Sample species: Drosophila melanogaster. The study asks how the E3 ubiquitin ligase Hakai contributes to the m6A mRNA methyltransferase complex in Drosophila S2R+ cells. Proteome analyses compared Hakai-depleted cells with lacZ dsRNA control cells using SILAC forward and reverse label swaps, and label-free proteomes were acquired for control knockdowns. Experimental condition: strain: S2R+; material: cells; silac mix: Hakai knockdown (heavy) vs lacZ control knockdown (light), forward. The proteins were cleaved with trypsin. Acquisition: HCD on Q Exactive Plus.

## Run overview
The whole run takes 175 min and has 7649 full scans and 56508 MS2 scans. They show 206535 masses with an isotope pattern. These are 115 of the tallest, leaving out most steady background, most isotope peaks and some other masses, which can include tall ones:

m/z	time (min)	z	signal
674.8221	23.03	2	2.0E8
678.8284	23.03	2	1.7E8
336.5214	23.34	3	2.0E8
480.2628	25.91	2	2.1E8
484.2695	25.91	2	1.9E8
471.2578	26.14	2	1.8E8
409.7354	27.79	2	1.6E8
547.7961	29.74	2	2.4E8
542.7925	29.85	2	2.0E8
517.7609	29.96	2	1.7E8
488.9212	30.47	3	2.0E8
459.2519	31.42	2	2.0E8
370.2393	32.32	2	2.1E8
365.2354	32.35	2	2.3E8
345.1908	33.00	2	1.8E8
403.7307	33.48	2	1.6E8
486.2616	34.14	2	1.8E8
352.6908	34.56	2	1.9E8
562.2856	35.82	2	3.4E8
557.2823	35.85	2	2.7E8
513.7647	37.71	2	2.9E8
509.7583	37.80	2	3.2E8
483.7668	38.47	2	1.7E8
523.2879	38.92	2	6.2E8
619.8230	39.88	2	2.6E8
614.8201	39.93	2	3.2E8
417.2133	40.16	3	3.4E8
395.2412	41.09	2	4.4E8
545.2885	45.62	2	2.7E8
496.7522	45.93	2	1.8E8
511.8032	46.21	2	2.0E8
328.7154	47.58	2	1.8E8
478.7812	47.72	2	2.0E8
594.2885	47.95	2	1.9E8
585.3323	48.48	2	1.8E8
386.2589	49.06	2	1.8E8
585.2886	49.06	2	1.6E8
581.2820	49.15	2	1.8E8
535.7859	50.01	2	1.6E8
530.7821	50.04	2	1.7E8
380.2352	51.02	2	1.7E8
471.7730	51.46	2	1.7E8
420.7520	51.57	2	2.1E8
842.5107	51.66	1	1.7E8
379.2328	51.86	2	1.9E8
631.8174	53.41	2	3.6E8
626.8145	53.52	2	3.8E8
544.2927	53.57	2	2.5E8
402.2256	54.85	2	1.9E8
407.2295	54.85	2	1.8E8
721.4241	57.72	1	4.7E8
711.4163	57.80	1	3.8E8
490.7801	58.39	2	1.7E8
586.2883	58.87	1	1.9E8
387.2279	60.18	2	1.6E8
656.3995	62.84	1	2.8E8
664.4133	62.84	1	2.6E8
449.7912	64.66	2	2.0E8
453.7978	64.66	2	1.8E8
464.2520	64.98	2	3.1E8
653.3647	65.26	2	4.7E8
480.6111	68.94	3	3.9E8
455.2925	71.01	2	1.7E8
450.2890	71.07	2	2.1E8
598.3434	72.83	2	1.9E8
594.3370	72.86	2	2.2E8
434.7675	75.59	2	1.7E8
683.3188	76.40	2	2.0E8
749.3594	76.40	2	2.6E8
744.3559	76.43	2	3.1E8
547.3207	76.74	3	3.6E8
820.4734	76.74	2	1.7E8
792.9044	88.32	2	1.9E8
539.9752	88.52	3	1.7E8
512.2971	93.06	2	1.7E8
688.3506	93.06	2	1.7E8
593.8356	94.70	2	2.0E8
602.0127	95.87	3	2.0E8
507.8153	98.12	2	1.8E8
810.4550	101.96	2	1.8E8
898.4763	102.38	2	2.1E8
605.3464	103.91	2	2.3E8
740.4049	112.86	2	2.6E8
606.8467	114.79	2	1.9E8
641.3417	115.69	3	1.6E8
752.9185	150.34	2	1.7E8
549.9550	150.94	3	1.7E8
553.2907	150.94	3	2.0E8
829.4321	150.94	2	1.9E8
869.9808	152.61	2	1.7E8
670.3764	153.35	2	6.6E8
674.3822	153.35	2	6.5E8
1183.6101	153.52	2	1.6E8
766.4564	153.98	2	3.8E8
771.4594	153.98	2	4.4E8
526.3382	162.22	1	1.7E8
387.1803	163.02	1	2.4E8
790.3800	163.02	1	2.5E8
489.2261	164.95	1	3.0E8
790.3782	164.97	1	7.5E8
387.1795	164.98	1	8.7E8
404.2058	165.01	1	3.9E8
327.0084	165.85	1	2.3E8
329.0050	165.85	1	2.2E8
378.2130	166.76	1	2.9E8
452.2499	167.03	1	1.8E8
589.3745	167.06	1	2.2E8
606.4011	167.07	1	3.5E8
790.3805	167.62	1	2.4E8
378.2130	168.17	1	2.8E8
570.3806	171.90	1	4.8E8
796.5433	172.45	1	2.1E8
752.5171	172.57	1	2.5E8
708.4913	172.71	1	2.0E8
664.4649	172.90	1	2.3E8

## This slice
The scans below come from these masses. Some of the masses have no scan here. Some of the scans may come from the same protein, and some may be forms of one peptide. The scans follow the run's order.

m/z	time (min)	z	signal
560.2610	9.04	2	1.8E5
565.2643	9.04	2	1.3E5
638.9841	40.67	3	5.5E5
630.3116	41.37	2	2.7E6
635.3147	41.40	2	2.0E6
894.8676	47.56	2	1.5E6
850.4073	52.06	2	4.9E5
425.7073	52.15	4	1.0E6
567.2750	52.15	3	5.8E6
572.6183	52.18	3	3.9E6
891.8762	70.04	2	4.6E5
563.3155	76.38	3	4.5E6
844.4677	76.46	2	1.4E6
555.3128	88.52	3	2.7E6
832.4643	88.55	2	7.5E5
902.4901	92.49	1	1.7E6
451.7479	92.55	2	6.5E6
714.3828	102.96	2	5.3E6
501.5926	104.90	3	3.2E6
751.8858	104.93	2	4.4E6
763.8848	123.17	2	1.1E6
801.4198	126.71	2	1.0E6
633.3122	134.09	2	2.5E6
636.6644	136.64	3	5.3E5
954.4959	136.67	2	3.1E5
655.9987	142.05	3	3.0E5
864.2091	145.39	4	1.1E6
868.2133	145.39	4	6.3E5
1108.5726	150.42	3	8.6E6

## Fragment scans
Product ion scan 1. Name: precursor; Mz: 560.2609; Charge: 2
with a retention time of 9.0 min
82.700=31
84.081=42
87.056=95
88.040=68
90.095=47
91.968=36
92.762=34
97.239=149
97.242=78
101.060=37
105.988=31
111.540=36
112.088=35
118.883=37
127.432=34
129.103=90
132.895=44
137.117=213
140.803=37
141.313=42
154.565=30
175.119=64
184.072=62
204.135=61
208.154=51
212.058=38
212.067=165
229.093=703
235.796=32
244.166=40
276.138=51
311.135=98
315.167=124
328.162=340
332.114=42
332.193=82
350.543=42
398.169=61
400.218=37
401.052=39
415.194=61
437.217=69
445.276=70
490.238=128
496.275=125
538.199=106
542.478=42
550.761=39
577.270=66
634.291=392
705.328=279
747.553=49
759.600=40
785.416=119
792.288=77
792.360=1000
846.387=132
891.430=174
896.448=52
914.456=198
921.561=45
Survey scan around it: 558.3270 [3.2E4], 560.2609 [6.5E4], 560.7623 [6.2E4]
Hits:
1. NNVSAGSGGSGGR | 98%
What each peak is: 87.056 is a1, 112.088 is imm(R-NH3), 175.119 is y1, 212.067 is b2-NH3, 229.093 is b2, 311.135 is b3-NH3, 315.167 is int. VSAG, 328.162 is b3, 398.169 is b4-NH3, 415.194 is b4, 437.217 is y11-H2O++, 490.238 is y6, 577.270 is y7, 634.291 is y8, 705.328 is y9, 792.360 is y10, 891.430 is y11

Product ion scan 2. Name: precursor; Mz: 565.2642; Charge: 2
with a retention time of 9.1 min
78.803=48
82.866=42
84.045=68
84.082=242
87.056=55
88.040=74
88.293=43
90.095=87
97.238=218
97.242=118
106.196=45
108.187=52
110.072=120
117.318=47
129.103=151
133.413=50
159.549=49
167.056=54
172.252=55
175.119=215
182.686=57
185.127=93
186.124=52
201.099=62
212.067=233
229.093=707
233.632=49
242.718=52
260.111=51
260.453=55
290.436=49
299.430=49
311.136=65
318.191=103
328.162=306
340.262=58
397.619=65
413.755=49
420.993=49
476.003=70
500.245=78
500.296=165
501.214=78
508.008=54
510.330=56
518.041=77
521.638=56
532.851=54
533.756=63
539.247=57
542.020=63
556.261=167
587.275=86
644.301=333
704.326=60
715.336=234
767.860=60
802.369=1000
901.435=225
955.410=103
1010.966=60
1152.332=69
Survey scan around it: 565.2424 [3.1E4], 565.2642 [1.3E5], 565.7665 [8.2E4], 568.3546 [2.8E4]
Against scan 1, this peptide measures about 10.01 Da heavier. Shared peaks include scan 1's b2 and b3. Shifted by that mass: scan 1's y1 to 185.127, y6 to 500.245, y7 to 587.275, y8 to 644.301, y9 to 715.336.
Hits:
1. NNVSAGSGGSGGR[Label:13C(6)15N(4)] | 99%
What each peak is: 87.056 is a1, 185.127 is y1, 201.099 is a2, 212.067 is b2-NH3, 229.093 is b2, 311.136 is b3-NH3, 328.162 is b3, 500.245 is y6, 556.261 is parent-H2O++, 587.275 is y7, 644.301 is y8, 715.336 is y9, 802.369 is y10, 901.435 is y11

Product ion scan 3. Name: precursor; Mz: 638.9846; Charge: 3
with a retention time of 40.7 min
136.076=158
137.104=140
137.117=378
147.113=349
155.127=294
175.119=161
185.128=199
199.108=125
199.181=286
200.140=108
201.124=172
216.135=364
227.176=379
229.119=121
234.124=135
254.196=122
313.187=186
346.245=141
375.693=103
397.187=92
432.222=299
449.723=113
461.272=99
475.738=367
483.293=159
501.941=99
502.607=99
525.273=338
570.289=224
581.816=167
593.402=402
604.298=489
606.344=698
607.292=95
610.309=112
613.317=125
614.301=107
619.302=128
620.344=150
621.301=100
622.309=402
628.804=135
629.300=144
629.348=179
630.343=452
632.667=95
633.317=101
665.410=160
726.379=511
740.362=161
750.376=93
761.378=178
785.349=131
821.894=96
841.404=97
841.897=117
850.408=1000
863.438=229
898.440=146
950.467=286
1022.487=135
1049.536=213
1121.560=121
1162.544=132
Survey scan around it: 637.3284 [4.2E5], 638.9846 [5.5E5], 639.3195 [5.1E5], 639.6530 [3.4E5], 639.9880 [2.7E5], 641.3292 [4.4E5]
Hits:
1. SKGYGFITYHNADDAKK | 99%
What each peak is: 136.076 is imm(Y), 147.113 is y1, 199.108 is b2-NH3, 216.135 is b2, 346.245 is y3, 449.723 is y8++, 461.272 is y4, 525.273 is int. FITY, 740.362 is y13++, 761.378 is y7, 785.349 is b14++, 821.894 is y14++, 841.404 is y15-H2O++, 841.897 is y15-NH3++, 850.408 is y15++, 898.440 is y8, 1162.544 is y10

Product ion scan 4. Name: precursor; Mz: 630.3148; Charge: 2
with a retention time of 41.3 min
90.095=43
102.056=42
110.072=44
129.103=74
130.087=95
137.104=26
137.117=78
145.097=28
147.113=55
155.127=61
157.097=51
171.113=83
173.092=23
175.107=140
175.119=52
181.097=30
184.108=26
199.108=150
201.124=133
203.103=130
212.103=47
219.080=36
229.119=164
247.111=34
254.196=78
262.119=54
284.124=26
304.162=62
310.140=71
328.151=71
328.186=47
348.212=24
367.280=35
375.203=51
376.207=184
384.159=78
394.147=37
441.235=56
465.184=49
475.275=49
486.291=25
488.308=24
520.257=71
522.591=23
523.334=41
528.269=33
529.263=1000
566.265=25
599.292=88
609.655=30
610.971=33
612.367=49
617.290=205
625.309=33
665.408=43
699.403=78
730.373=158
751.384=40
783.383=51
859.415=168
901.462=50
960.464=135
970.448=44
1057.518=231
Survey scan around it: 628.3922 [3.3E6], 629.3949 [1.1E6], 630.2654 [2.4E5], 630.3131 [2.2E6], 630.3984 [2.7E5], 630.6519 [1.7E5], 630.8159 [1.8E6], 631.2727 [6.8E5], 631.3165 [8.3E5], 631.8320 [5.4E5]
Hits:
1. TTPTELSPEER | 90%
What each peak is: 102.056 is imm(E), 171.113 is int. TP-CO, 175.107 is a2, 175.119 is y1, 181.097 is int. TP-H2O, 199.108 is int. TP, 201.124 is int. LS, 203.103 is b2, 304.162 is y2, 310.140 is int. PTE-H2O, 328.151 is int. PTE, 441.235 is int. PTEL, 520.257 is y9-H2O++, 528.269 is int. PTELS, 529.263 is y9++, 617.290 is y5, 859.415 is y7, 960.464 is y8, 1057.518 is y9

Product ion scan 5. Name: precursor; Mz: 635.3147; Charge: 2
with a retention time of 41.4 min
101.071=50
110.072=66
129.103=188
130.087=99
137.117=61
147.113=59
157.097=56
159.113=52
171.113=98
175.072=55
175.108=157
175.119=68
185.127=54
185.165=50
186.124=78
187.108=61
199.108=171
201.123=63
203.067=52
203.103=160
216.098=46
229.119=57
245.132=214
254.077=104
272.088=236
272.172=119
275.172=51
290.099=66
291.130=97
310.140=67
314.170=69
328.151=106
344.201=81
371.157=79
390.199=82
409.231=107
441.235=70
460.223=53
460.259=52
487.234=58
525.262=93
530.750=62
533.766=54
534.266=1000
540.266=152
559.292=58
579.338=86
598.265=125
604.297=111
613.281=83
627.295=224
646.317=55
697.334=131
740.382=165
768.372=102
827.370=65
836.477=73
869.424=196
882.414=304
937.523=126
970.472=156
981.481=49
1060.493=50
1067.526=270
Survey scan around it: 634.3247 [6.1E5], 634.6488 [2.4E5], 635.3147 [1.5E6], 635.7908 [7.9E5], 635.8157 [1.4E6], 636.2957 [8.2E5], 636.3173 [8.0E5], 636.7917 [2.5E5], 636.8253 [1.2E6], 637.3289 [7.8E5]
Relative to scan 4, this peptide measures about 10.00 Da heavier. The peaks in common include scan 4's b2. Moved by the same mass: scan 4's y2 to 314.170, y5 to 627.295, y7 to 869.424, y8 to 970.472, y9 to 1067.526.
Hits:
1. TTPTELSPEER[Label:13C(6)15N(4)] | 99%
What each peak is: 175.108 is a2, 185.127 is y1, 203.103 is b2, 310.140 is int. PTE-H2O, 314.170 is y2, 328.151 is int. PTE, 441.235 is int. PTEL, 525.262 is y9-H2O++, 534.266 is y9++, 540.266 is y4, 627.295 is y5, 740.382 is y6, 869.424 is y7, 970.472 is y8, 1067.526 is y9

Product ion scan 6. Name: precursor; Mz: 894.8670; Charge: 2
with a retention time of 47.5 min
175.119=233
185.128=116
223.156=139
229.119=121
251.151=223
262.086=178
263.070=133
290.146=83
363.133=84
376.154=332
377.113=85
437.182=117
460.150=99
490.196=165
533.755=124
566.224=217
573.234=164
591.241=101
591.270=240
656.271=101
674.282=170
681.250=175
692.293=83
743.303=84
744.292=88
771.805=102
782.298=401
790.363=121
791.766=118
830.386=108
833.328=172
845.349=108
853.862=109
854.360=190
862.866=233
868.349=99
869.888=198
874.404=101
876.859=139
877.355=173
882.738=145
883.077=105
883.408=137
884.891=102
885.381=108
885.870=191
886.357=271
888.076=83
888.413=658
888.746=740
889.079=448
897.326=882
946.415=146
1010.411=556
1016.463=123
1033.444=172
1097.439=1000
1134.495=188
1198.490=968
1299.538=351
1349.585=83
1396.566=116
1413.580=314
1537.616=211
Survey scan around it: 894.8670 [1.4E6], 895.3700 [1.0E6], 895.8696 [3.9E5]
Hits:
1. LDM[Oxidation]NTTSLDTDEM[Oxidation]DR | 99%
What each peak is: 175.119 is y1, 229.119 is b2, 262.086 is int. M[Oxidation]N, 263.070 is int. DM[Oxidation], 290.146 is y2, 363.133 is int. M[Oxidation]NT, 376.154 is b3, 377.113 is int. DM[Oxidation]N, 437.182 is y3, 490.196 is b4, 566.224 is y4, 573.234 is b5-H2O, 591.241 is b5, 674.282 is b6-H2O, 681.250 is y5, 692.293 is b6, 771.805 is y13-H2O++, 782.298 is y6, 833.328 is y7-CH4SO, 862.866 is parent-CH4SO++, 874.404 is b8-H2O, 885.870 is parent-H2O++, 886.357 is parent-NH3++, 897.326 is y7, 946.415 is y8-CH4SO, 1010.411 is y8, 1033.444 is y9-CH4SO, 1097.439 is y9, 1134.495 is y10-CH4SO, 1198.490 is y10, 1299.538 is y11, 1349.585 is y12-CH4SO, 1396.566 is y12-NH3, 1413.580 is y12

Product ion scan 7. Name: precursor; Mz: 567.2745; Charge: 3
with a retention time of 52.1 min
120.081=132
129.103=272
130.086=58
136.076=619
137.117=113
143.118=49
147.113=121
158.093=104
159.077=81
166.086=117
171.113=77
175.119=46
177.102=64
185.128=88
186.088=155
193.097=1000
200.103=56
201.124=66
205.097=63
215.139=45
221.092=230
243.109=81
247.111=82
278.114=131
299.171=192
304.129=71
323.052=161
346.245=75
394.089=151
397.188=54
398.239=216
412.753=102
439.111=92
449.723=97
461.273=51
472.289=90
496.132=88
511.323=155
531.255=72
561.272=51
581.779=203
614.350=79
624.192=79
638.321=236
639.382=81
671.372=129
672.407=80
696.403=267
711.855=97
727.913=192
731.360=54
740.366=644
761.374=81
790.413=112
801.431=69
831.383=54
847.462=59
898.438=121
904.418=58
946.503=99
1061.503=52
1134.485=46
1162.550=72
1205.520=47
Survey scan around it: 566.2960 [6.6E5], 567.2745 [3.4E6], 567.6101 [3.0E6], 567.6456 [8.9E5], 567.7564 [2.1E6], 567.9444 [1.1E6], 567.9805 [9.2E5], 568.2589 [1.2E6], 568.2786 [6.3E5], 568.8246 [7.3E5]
Against scan 3, this peptide measures about 215.13 Da lighter. The peaks in common include scan 3's y1, y3, y4, y7, y8, y8++, y10 and y13++.
Hits:
1. GYGFITYHNADDAKK | 99%
What each peak is: 120.081 is imm(F), 129.103 is y1-H2O, 130.086 is y1-NH3, 136.076 is imm(Y), 147.113 is y1, 158.093 is int. NA-CO, 177.102 is int. GF-CO, 186.088 is int. NA, 193.097 is a2, 205.097 is int. GF, 215.139 is int. IT, 221.092 is b2, 278.114 is b3, 346.245 is y3, 449.723 is y8++, 461.273 is y4, 531.255 is y9++, 561.272 is parent-H2O+++, 581.779 is y10++, 638.321 is y11++, 711.855 is y12++, 731.360 is y13-H2O++, 740.366 is y13++, 761.374 is y7, 898.438 is y8, 1061.503 is y9, 1162.550 is y10

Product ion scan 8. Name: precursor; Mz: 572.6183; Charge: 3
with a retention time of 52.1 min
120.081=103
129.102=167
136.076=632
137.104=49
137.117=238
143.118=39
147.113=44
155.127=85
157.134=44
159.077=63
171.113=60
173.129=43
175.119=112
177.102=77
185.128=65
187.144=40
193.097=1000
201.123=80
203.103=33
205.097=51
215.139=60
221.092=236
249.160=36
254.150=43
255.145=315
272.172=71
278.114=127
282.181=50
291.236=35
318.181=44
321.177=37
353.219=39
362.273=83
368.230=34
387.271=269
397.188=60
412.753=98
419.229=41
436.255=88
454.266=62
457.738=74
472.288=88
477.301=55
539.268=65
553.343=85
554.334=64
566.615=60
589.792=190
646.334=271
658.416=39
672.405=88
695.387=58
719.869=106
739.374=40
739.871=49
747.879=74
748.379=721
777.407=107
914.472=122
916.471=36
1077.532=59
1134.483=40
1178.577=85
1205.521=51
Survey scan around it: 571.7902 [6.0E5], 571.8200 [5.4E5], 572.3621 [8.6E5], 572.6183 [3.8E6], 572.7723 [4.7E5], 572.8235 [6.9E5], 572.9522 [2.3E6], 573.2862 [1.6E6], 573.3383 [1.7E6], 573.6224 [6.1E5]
Compared with scan 7, this peptide measures about 16.03 Da heavier. The peaks in common include scan 7's b2 and b3. Shifted by that mass, divided by the ion's charge: scan 7's y3 to 362.273, y4 to 477.301, y7 to 777.407, y8 to 914.472, y8++ to 457.738.
Hits:
1. GYGFITYHNADDAK[Label:13C(6)15N(2)]K[Label:13C(6)15N(2)] | 99%
What each peak is: 120.081 is imm(F), 136.076 is imm(Y), 137.117 is y1-H2O, 155.127 is y1, 173.129 is y3-NH3++, 177.102 is int. GF-CO, 187.144 is int. IT-CO, 193.097 is a2, 205.097 is int. GF, 215.139 is int. IT, 221.092 is b2, 278.114 is b3, 291.236 is y2, 318.181 is int. GFI, 362.273 is y3, 419.229 is int. GFIT, 457.738 is y8++, 477.301 is y4, 539.268 is y9++, 566.615 is parent-H2O+++, 589.792 is y10++, 646.334 is y11++, 719.869 is y12++, 739.374 is y13-H2O++, 739.871 is y13-NH3++, 748.379 is y13++, 777.407 is y7, 914.472 is y8, 1077.532 is y9, 1178.577 is y10

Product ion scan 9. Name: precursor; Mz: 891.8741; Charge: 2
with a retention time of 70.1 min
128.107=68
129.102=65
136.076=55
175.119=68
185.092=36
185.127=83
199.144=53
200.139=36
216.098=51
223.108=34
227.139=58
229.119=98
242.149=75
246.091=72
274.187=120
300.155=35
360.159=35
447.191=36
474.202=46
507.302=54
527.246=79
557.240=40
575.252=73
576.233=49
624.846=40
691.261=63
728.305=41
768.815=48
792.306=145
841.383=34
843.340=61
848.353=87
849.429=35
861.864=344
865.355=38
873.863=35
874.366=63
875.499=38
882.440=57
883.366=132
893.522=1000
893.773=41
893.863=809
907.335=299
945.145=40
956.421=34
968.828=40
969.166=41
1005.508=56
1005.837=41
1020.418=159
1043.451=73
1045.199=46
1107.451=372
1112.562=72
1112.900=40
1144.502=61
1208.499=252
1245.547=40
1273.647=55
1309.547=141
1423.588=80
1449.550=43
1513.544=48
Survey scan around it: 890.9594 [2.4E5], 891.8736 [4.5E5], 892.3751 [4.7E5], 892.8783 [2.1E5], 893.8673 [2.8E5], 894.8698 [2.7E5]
Hits:
1. LDMNTTSLDTDEM[Oxidation]DR[Label:13C(6)15N(4)] | 99%
What each peak is: 185.127 is y1, 229.119 is b2, 300.155 is y2, 360.159 is b3, 447.191 is y3, 474.202 is b4, 557.240 is b5-H2O, 575.252 is b5, 576.233 is y4, 691.261 is y5, 728.305 is y6-CH4SO, 768.815 is y13-H2O++, 792.306 is y6, 843.340 is y7-CH4SO, 883.366 is parent-NH3++, 907.335 is y7, 956.421 is y8-CH4SO, 1020.418 is y8, 1043.451 is y9-CH4SO, 1107.451 is y9, 1144.502 is y10-CH4SO, 1208.499 is y10, 1245.547 is y11-CH4SO, 1309.547 is y11, 1423.588 is y12

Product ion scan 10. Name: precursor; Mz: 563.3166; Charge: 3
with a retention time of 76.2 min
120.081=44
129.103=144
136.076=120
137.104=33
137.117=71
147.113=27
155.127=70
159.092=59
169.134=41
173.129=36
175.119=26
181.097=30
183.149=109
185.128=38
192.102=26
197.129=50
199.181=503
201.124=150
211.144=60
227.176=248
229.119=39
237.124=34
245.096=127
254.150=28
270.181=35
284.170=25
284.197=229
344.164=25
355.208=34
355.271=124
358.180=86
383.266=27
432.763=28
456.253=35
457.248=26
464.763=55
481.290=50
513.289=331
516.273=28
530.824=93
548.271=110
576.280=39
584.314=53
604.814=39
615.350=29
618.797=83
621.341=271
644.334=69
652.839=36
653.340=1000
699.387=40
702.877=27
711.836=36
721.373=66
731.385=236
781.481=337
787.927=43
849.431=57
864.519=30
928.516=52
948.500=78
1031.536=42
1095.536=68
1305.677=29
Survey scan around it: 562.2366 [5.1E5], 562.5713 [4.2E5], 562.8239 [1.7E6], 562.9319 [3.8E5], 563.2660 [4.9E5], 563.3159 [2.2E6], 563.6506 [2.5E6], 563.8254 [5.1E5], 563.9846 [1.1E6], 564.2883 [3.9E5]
Hits:
1. LLGVPIM[Oxidation]VQHTQAEK[Label:13C(6)15N(2)] | 99%
What each peak is: 137.117 is y1-H2O, 155.127 is y1, 169.134 is int. VP-CO, 183.149 is int. PI-CO, 197.129 is int. VP, 199.181 is a2, 211.144 is int. PI, 227.176 is b2, 254.150 is int. GVP, 270.181 is int. LGV, 284.170 is y2, 284.197 is b3, 355.208 is y3, 355.271 is a4, 358.180 is int. PIM[Oxidation], 383.266 is b4, 457.248 is int. VPIM[Oxidation], 516.273 is y9-CH4SO++, 548.271 is y9++, 584.314 is y5, 604.814 is y10++, 621.341 is y11-CH4SO++, 644.334 is y11-H2O++, 653.340 is y11++, 699.387 is y13-CH4SO++, 721.373 is y6, 731.385 is y13++, 787.927 is y14++, 849.431 is y7, 948.500 is y8, 1031.536 is y9-CH4SO, 1095.536 is y9, 1305.677 is y11

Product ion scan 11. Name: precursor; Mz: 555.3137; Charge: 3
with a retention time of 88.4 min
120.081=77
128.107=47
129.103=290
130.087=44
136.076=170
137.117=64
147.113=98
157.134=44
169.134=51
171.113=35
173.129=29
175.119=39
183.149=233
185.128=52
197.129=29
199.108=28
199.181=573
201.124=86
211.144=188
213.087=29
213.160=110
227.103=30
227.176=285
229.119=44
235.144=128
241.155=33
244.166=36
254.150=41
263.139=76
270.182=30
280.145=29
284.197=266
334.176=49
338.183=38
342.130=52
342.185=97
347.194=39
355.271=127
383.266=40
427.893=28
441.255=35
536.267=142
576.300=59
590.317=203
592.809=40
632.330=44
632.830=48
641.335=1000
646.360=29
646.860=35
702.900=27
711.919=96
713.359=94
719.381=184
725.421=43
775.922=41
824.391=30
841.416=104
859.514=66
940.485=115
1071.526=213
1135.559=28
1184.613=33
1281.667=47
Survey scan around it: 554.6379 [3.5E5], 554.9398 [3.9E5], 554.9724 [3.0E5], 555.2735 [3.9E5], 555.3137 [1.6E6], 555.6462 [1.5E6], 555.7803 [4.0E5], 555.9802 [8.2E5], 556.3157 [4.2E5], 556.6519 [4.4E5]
Against scan 10, this peptide measures about 24.01 Da lighter. Shared peaks include that scan's b2, b3 and b4. Shifted by that mass, divided by the ion's charge: scan 10's y9 to 1071.526, y9++ to 536.267, y10++ to 592.809, y11 to 1281.667, y11++ to 641.335.
Hits:
1. LLGVPIMVQHTQAEK | 99%
What each peak is: 129.103 is y1-H2O, 130.087 is y1-NH3, 147.113 is y1, 169.134 is int. VP-CO, 171.113 is int. LG, 183.149 is int. PI-CO, 197.129 is int. VP, 199.181 is a2, 211.144 is int. PI, 227.176 is b2, 254.150 is int. GVP, 270.182 is int. LGV, 284.197 is b3, 342.185 is int. PIM, 347.194 is y3, 355.271 is a4, 383.266 is b4, 441.255 is int. VPIM, 536.267 is y9++, 576.300 is y5, 592.809 is y10++, 632.330 is y11-H2O++, 632.830 is y11-H2O++ iso1, 641.335 is y11++, 713.359 is y6, 719.381 is y13++, 775.922 is y14++, 824.391 is y7-NH3, 841.416 is y7, 940.485 is y8, 1071.526 is y9, 1184.613 is y10, 1281.667 is y11

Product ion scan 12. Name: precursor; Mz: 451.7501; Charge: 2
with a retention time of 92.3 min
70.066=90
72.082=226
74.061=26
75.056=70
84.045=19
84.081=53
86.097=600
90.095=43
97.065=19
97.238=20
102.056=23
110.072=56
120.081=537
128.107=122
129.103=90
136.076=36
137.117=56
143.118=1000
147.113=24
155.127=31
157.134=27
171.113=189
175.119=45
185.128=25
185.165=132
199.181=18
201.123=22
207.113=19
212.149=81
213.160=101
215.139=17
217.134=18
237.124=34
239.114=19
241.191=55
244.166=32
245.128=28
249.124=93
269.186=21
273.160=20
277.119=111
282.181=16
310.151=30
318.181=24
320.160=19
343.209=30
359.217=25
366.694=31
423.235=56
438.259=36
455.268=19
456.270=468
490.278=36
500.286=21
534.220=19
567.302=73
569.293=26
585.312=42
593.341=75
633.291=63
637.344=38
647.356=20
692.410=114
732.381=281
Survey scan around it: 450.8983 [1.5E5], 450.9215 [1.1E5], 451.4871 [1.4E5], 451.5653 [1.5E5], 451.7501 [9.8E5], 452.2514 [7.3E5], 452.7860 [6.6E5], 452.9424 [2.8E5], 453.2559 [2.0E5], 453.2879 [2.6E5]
Hits:
1. GIFEPFGK[Label:13C(6)15N(2)] | 99%
What each peak is: 70.066 is imm(P), 84.045 is imm(E-H2O), 86.097 is imm(L/I), 102.056 is imm(E), 120.081 is imm(F), 137.117 is y1-H2O, 143.118 is a2, 155.127 is y1, 171.113 is b2, 212.149 is y2, 217.134 is int. PF-CO, 245.128 is int. PF, 249.124 is int. FE-CO, 277.119 is int. FE, 318.181 is b3, 359.217 is y3, 366.694 is y6++, 423.235 is y7++, 438.259 is y4-H2O, 456.270 is y4, 567.302 is y5-H2O, 585.312 is y5, 732.381 is y6

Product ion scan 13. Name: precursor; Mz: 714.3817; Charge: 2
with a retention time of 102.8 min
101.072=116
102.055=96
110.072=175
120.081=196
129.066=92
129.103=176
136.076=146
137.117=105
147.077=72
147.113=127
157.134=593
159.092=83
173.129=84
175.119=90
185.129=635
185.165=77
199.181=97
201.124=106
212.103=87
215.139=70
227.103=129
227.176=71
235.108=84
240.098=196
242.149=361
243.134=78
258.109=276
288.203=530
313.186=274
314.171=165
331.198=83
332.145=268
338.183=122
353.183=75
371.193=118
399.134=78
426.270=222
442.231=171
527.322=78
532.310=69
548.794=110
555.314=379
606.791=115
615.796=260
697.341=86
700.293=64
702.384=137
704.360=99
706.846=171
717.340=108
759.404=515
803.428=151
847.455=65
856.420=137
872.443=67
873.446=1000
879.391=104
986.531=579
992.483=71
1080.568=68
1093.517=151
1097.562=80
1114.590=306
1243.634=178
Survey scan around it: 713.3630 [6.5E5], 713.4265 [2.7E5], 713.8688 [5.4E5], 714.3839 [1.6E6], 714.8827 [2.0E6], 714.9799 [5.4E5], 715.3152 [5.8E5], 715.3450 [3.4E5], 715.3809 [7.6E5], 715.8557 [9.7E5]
Hits:
1. ALEQLNGFELAGR[Label:13C(6)15N(4)] | 99%
What each peak is: 101.072 is imm(Q), 102.055 is imm(E), 120.081 is imm(F), 129.066 is int. AG, 157.134 is a2, 185.129 is b2, 215.139 is int. LE-CO, 240.098 is int. EQ-H2O, 242.149 is y2, 243.134 is int. LE, 258.109 is int. EQ, 313.186 is y3, 314.171 is b3, 353.183 is int. LEQ-H2O, 371.193 is int. LEQ, 426.270 is y4, 442.231 is b4, 527.322 is a5, 548.794 is y10-H2O++, 555.314 is b5, 702.384 is y6, 759.404 is y7, 856.420 is b8-NH3, 873.446 is b8, 986.531 is y9, 1097.562 is b10-H2O, 1114.590 is y10, 1243.634 is b12

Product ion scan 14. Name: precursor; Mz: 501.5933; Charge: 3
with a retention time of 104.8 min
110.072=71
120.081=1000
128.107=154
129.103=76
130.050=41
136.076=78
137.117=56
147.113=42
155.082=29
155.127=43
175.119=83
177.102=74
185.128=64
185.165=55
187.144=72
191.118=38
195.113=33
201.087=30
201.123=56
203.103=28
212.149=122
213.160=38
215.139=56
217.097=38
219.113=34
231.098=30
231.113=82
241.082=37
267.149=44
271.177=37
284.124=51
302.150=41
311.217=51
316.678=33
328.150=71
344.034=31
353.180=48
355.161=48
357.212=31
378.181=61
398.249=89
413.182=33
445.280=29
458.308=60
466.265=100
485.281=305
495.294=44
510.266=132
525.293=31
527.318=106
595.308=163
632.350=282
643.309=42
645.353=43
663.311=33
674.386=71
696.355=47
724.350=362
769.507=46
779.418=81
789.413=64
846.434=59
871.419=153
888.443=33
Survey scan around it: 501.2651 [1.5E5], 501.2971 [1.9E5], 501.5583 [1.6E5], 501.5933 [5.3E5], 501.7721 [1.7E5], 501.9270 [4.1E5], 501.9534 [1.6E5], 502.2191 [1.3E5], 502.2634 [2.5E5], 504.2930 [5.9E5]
Hits:
1. AR[Label:13C(6)15N(4)]DLEEFFSSVGK[Label:13C(6)15N(2)] | 99%
What each peak is: 120.081 is imm(F), 137.117 is y1-H2O, 155.127 is y1, 212.149 is y2, 311.217 is y3, 316.678 is y6++, 353.180 is b3, 398.249 is y4, 466.265 is b4, 485.281 is y5, 595.308 is b5, 632.350 is y6, 696.355 is a6, 724.350 is b6, 779.418 is y7, 871.419 is b7

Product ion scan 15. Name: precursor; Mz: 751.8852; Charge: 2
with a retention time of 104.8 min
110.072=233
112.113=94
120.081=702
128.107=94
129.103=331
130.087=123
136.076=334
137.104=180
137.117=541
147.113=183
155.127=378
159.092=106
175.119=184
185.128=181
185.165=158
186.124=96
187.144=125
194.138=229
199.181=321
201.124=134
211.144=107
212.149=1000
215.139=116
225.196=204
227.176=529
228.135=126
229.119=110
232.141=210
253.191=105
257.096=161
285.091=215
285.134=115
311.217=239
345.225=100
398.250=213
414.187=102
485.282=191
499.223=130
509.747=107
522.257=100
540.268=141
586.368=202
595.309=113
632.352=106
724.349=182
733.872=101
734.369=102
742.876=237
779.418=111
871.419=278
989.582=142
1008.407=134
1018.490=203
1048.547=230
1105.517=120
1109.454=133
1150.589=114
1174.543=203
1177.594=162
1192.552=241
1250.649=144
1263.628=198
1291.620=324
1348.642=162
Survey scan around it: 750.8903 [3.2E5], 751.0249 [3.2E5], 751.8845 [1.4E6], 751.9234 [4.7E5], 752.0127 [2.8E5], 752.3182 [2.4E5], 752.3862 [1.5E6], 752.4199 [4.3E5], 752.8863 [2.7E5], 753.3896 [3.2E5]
Same neutral mass as scan 14, in a different charge state and at about the same time. The peaks in common include scan 14's b7, y1, y2, y3, y4, y5, y6 and y7.
Hits:
1. AR[Label:13C(6)15N(4)]DLEEFFSSVGK[Label:13C(6)15N(2)] | 99%
What each peak is: 120.081 is imm(F), 137.117 is y1-H2O, 155.127 is y1, 194.138 is y2-H2O, 201.124 is int. DL-CO, 212.149 is y2, 229.119 is int. DL, 311.217 is y3, 398.250 is y4, 485.282 is y5, 509.747 is b8++, 595.309 is b5, 632.352 is y6, 724.349 is b6, 742.876 is parent-H2O++, 779.418 is y7, 871.419 is b7, 1018.490 is b8, 1105.517 is b9, 1150.589 is y10, 1174.543 is b10-H2O, 1192.552 is b10, 1263.628 is a11, 1291.620 is b11, 1348.642 is b12

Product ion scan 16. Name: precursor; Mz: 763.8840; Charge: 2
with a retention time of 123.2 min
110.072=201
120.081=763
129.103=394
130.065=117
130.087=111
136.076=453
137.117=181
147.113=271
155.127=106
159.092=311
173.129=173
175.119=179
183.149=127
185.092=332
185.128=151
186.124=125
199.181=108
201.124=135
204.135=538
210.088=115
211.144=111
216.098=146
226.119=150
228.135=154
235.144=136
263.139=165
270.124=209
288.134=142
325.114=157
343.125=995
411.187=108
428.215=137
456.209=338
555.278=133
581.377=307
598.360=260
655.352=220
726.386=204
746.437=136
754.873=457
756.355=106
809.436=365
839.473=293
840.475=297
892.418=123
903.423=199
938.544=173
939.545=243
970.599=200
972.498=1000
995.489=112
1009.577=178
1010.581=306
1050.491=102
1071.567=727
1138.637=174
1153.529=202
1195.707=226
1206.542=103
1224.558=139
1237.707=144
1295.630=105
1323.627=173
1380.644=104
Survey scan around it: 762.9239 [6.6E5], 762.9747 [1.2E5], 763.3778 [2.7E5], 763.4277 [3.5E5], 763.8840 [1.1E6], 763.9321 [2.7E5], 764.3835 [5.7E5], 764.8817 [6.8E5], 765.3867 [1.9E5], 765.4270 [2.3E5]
Hits: none found

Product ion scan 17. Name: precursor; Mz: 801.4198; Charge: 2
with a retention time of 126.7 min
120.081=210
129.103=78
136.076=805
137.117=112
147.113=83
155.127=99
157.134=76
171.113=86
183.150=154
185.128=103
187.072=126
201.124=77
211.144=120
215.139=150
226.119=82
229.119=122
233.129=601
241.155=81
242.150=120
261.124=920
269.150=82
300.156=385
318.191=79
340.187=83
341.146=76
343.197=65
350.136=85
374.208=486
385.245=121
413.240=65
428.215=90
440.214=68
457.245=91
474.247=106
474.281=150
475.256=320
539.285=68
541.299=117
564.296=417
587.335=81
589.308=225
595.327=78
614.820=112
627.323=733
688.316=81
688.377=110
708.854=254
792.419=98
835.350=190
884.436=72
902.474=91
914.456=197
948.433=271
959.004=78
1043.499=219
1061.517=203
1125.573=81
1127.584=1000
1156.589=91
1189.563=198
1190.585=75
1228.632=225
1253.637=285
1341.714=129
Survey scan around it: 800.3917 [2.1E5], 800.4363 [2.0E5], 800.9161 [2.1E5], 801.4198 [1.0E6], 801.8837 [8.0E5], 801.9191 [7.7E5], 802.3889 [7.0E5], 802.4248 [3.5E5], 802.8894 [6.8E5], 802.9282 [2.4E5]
Hits:
1. IDAIQLIM[Oxidation]DTETGR[Label:13C(6)15N(4)] | 90%
What each peak is: 185.128 is y1, 201.124 is a2, 229.119 is b2, 242.150 is y2, 300.156 is b3, 343.197 is y3, 385.245 is a4, 413.240 is b4, 541.299 is b5, 688.316 is y6, 835.350 is y7, 884.436 is y8-CH4SO, 948.433 is y8, 1043.499 is y9-H2O, 1061.517 is y9, 1125.573 is y10-CH4SO

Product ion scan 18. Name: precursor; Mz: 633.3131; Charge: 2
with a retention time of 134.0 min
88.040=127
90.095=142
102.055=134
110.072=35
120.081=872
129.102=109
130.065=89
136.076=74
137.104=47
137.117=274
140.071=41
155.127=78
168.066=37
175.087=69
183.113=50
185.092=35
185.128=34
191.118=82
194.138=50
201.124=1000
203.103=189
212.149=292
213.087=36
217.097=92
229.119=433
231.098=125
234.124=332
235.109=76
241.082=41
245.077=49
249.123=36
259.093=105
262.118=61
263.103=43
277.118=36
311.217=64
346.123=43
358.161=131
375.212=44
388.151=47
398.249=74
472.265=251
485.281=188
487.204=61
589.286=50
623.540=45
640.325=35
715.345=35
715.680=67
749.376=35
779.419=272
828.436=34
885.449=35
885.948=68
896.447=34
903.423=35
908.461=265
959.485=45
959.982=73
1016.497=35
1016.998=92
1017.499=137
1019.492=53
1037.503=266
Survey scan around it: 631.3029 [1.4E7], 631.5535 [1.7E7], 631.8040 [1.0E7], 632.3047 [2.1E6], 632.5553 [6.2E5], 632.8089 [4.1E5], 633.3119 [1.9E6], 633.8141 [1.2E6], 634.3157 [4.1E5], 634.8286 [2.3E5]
Against scan 15, this peptide measures about 237.14 Da lighter. Recurring here: that scan's y1, y2, y3, y4, y5 and y7. Moved by the same mass: scan 15's b5 to 358.161 (b3 here), b6 to 487.204 (b4 here).
Hits:
1. DLEEFFSSVGK[Label:13C(6)15N(2)] | 99%
What each peak is: 88.040 is a1, 102.055 is imm(E), 120.081 is imm(F), 137.117 is y1-H2O, 155.127 is y1, 194.138 is y2-H2O, 201.124 is a2, 212.149 is y2, 217.097 is int. FS-H2O, 229.119 is b2, 231.098 is int. EE-CO, 235.109 is int. FS, 241.082 is int. EE-H2O, 249.123 is int. EF-CO, 259.093 is int. EE, 277.118 is int. EF, 311.217 is y3, 358.161 is b3, 398.249 is y4, 485.281 is y5, 487.204 is b4, 779.419 is y7, 908.461 is y8, 1019.492 is y9-H2O, 1037.503 is y9

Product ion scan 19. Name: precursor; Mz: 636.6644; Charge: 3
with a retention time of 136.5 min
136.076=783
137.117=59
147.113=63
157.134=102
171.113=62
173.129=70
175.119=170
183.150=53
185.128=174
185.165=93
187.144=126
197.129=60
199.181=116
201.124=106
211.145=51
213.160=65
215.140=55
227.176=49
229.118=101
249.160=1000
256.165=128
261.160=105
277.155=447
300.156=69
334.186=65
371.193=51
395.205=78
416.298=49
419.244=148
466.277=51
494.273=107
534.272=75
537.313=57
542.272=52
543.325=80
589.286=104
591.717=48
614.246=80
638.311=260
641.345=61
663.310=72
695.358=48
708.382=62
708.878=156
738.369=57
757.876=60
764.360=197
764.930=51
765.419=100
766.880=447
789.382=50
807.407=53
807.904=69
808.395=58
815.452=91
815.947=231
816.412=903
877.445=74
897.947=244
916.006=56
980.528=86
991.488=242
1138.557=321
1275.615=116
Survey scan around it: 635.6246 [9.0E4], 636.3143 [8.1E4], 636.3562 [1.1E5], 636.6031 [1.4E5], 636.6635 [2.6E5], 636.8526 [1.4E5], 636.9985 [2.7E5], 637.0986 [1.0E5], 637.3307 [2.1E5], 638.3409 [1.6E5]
Hits:
1. LYVGSLHFNITEDMLR | 99%
What each peak is: 136.076 is imm(Y), 173.129 is int. SL-CO, 175.119 is y1, 187.144 is int. IT-CO, 197.129 is int. IT-H2O, 201.124 is int. SL, 215.140 is int. IT, 249.160 is a2, 277.155 is b2, 395.205 is int. GSLH, 419.244 is y3, 534.272 is y4, 638.311 is y10++, 663.310 is y5, 738.369 is y12++, 757.876 is y13-H2O++, 764.360 is y6, 766.880 is y13++, 807.407 is y14-H2O++, 807.904 is y14-NH3++, 816.412 is y14++, 877.445 is y7, 897.947 is y15++, 991.488 is y8, 1138.557 is y9, 1275.615 is y10

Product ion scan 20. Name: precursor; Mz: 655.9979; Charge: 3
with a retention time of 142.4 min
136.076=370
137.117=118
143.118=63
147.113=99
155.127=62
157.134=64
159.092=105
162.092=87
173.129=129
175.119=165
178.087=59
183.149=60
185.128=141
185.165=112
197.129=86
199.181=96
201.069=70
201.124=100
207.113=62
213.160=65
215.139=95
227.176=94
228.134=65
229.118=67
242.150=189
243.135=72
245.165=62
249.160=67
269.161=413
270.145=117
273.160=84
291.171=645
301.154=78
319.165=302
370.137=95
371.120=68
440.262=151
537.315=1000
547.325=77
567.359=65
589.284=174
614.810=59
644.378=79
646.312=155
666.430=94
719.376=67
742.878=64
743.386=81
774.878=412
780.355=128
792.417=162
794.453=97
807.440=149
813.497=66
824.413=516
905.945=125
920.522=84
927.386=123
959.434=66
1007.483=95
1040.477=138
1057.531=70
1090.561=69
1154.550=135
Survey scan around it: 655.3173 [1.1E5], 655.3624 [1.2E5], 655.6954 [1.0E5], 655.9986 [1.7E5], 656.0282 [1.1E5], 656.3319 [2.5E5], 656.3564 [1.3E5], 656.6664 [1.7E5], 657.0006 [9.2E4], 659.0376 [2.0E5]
Hits:
1. [Acetyl]-LYVGSLHFNITEDM[Oxidation]LR | 85%
2. other | 15%
What each peak is: 136.076 is imm(Y), 175.119 is y1, 291.171 is a2, 301.154 is b2-H2O, 319.165 is b2, 646.312 is y10++, 742.878 is y13-CH4SO++, 743.386 is y13-CH4SO++ iso1, 774.878 is y13++, 780.355 is y6, 792.417 is y14-CH4SO++, 824.413 is y14++, 905.945 is y15++, 1007.483 is y8, 1090.561 is y9-CH4SO, 1154.550 is y9

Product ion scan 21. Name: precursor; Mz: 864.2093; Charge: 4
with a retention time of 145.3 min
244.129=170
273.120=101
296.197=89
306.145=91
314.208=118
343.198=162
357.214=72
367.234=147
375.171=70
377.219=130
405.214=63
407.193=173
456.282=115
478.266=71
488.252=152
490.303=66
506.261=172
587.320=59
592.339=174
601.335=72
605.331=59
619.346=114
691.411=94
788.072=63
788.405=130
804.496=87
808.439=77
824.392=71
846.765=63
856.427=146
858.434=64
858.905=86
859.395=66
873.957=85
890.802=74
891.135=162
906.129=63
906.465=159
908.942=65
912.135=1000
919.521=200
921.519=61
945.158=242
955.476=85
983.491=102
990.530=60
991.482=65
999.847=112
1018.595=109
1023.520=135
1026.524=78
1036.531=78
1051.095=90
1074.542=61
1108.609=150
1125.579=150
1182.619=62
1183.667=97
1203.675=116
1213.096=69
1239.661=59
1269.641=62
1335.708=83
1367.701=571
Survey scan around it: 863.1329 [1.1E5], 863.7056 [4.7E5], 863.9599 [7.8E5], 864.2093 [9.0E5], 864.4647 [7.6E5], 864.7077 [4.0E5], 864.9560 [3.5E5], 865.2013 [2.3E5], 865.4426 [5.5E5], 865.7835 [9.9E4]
Hits:
1. VITAAYVPVINYHTM[Oxidation]FPDSINAVDLVTSTRK as its M+2 isotope | 98%
What each peak is: 244.129 is int. TAA, 296.197 is b3-H2O, 306.145 is int. AAY, 314.208 is b3, 357.214 is int. ITAA, 367.234 is b4-H2O, 405.214 is int. AAYV, 407.193 is int. TAAY, 456.282 is b5, 587.320 is int. PVINY, 592.339 is y5, 601.335 is b6-H2O, 619.346 is b6, 691.411 is y6, 804.496 is y7, 808.439 is y15++, 846.765 is y22+++, 912.135 is y24+++, 919.521 is y8, 945.158 is y25+++, 1018.595 is y9, 1074.542 is y19++, 1203.675 is y11, 1213.096 is y21++, 1269.641 is y22++, 1335.708 is y24-CH4SO++, 1367.701 is y24++

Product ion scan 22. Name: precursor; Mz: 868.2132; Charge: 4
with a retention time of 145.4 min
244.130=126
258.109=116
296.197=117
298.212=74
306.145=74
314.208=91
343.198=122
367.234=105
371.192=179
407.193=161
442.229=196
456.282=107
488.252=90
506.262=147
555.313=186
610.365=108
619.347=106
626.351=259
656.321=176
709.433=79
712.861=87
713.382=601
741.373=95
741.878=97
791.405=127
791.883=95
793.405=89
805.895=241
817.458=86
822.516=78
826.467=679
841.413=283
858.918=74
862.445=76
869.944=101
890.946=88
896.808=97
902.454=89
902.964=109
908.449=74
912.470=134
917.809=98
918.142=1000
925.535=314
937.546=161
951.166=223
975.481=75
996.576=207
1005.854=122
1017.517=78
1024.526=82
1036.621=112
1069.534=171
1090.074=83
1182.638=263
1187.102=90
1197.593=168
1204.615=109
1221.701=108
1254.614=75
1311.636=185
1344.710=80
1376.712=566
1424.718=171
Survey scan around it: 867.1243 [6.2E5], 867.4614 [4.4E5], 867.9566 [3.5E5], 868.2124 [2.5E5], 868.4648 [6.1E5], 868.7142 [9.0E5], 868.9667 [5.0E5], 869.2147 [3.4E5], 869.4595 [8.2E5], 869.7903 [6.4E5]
Hits:
1. VITAAYVPVINYHTM[Oxidation]FPDSINAVDLVTSTR[Label:13C(6)15N(4)]K[Label:13C(6)15N(2)] | 90%
What each peak is: 244.130 is int. TAA, 296.197 is b3-H2O, 306.145 is int. AAY, 314.208 is b3, 367.234 is b4-H2O, 407.193 is int. TAAY, 456.282 is b5, 610.365 is y5, 619.347 is b6, 709.433 is y6, 822.516 is y7, 918.142 is y24+++, 937.546 is y8, 951.166 is y25+++, 1036.621 is y9, 1221.701 is y11, 1344.710 is y24-CH4SO++, 1376.712 is y24++

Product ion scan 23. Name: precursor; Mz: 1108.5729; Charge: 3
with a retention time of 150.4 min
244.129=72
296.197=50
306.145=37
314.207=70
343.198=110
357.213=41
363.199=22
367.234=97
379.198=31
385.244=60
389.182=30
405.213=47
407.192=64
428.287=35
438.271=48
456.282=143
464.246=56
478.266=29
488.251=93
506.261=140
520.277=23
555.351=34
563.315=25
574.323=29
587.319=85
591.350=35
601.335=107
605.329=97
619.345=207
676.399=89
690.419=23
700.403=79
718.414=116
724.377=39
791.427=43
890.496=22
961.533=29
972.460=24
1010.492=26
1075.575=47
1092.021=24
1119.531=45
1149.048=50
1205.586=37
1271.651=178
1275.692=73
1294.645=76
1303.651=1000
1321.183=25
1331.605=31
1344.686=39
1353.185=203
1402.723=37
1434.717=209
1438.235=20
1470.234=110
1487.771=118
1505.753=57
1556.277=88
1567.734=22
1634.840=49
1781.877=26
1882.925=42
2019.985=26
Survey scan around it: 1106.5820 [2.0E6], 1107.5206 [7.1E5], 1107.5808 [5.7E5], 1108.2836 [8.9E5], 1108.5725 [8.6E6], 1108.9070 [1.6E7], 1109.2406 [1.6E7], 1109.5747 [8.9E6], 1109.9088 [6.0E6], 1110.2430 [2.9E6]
Compared with scan 22, this peptide measures about 146.13 Da lighter. Recurring here: scan 22's b3, b5 and b6. Shifted by that mass: that scan's y5 to 464.246 (y4 here), y6 to 563.315 (y5 here), y7 to 676.399 (y6 here), y8 to 791.427 (y7 here), y9 to 890.496 (y8 here).
Hits:
1. VITAAYVPVINYHTM[Oxidation]FPDSINAVDLVTSTR | 99%
What each peak is: 244.129 is int. TAA, 296.197 is b3-H2O, 306.145 is int. AAY, 314.207 is b3, 357.213 is int. ITAA, 363.199 is y3, 367.234 is b4-H2O, 385.244 is b4, 405.213 is int. AAYV, 407.192 is int. TAAY, 428.287 is a5, 438.271 is b5-H2O, 456.282 is b5, 464.246 is y4, 563.315 is y5, 587.319 is int. PVINY, 591.350 is a6, 601.335 is b6-H2O, 619.345 is b6, 676.399 is y6, 690.419 is a7, 700.403 is b7-H2O, 718.414 is b7, 724.377 is int. PVINYH, 791.427 is y7, 890.496 is y8, 961.533 is y9, 1010.492 is y18++, 1075.575 is y10, 1092.021 is y19++, 1149.048 is y20++, 1205.586 is y21++, 1271.651 is y23-CH4SO++, 1275.692 is y12, 1294.645 is y23-H2O++, 1303.651 is y23++, 1321.183 is y24-CH4SO++, 1353.185 is y24++, 1402.723 is y25-CH4SO++, 1434.717 is y25++, 1438.235 is y26-CH4SO++, 1470.234 is y26++, 1487.771 is y14, 1505.753 is y27++, 1556.277 is y28++, 1634.840 is y15, 1781.877 is y16, 1882.925 is y17, 2019.985 is y18

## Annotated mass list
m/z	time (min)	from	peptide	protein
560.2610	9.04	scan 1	NNVSAGSGGSGGR	Caper
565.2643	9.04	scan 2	NNVSAGSGGSGGR[Label:13C(6)15N(4)]	Caper
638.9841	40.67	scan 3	SKGYGFITYHNADDAKK	Caper
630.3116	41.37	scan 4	TTPTELSPEER	Caper
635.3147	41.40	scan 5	TTPTELSPEER[Label:13C(6)15N(4)]	Caper
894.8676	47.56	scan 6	LDM[Oxidation]NTTSLDTDEM[Oxidation]DR	Caper
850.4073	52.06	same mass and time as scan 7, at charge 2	GYGFITYHNADDAKK	Caper
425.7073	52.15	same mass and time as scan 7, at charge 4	GYGFITYHNADDAKK	Caper
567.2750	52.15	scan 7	GYGFITYHNADDAKK	Caper
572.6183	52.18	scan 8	GYGFITYHNADDAK[Label:13C(6)15N(2)]K[Label:13C(6)15N(2)]	Caper
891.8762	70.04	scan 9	LDMNTTSLDTDEM[Oxidation]DR[Label:13C(6)15N(4)]	Caper
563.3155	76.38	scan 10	LLGVPIM[Oxidation]VQHTQAEK[Label:13C(6)15N(2)]	Caper
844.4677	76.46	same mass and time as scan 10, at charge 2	LLGVPIM[Oxidation]VQHTQAEK[Label:13C(6)15N(2)]	Caper
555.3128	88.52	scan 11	LLGVPIMVQHTQAEK	Caper
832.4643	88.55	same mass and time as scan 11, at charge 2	LLGVPIMVQHTQAEK	Caper
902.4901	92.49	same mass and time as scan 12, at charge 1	GIFEPFGK[Label:13C(6)15N(2)]	Caper
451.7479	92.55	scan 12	GIFEPFGK[Label:13C(6)15N(2)]	Caper
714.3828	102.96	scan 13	ALEQLNGFELAGR[Label:13C(6)15N(4)]	Caper
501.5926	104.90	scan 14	AR[Label:13C(6)15N(4)]DLEEFFSSVGK[Label:13C(6)15N(2)]	Caper
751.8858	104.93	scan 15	AR[Label:13C(6)15N(4)]DLEEFFSSVGK[Label:13C(6)15N(2)]	Caper
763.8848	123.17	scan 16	not assigned	-
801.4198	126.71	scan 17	IDAIQLIM[Oxidation]DTETGR[Label:13C(6)15N(4)]	Caper
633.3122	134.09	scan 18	DLEEFFSSVGK[Label:13C(6)15N(2)]	Caper
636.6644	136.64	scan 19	LYVGSLHFNITEDMLR	Caper
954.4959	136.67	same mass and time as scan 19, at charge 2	LYVGSLHFNITEDMLR	Caper
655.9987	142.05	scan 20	[Acetyl]-LYVGSLHFNITEDM[Oxidation]LR	Caper
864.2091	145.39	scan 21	VITAAYVPVINYHTM[Oxidation]FPDSINAVDLVTSTRK as its M+2 isotope	Caper
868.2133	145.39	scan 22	VITAAYVPVINYHTM[Oxidation]FPDSINAVDLVTSTR[Label:13C(6)15N(4)]K[Label:13C(6)15N(2)]	Caper
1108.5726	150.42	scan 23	VITAAYVPVINYHTM[Oxidation]FPDSINAVDLVTSTR	Caper

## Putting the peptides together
- Scans 1, 2, 3, 4, 5, 6, 7, 8, 9, 10, 11, 12, 13, 14, 15, 17, 18, 19, 20, 21, 22 and 23: 14 peptides of Caper, isoform A (Caper, Q9VM49). These scans cover residues 18-30, 224-234, 250-262, 302-316, 337-404, 415-429 and 560-590 of its 594 residues.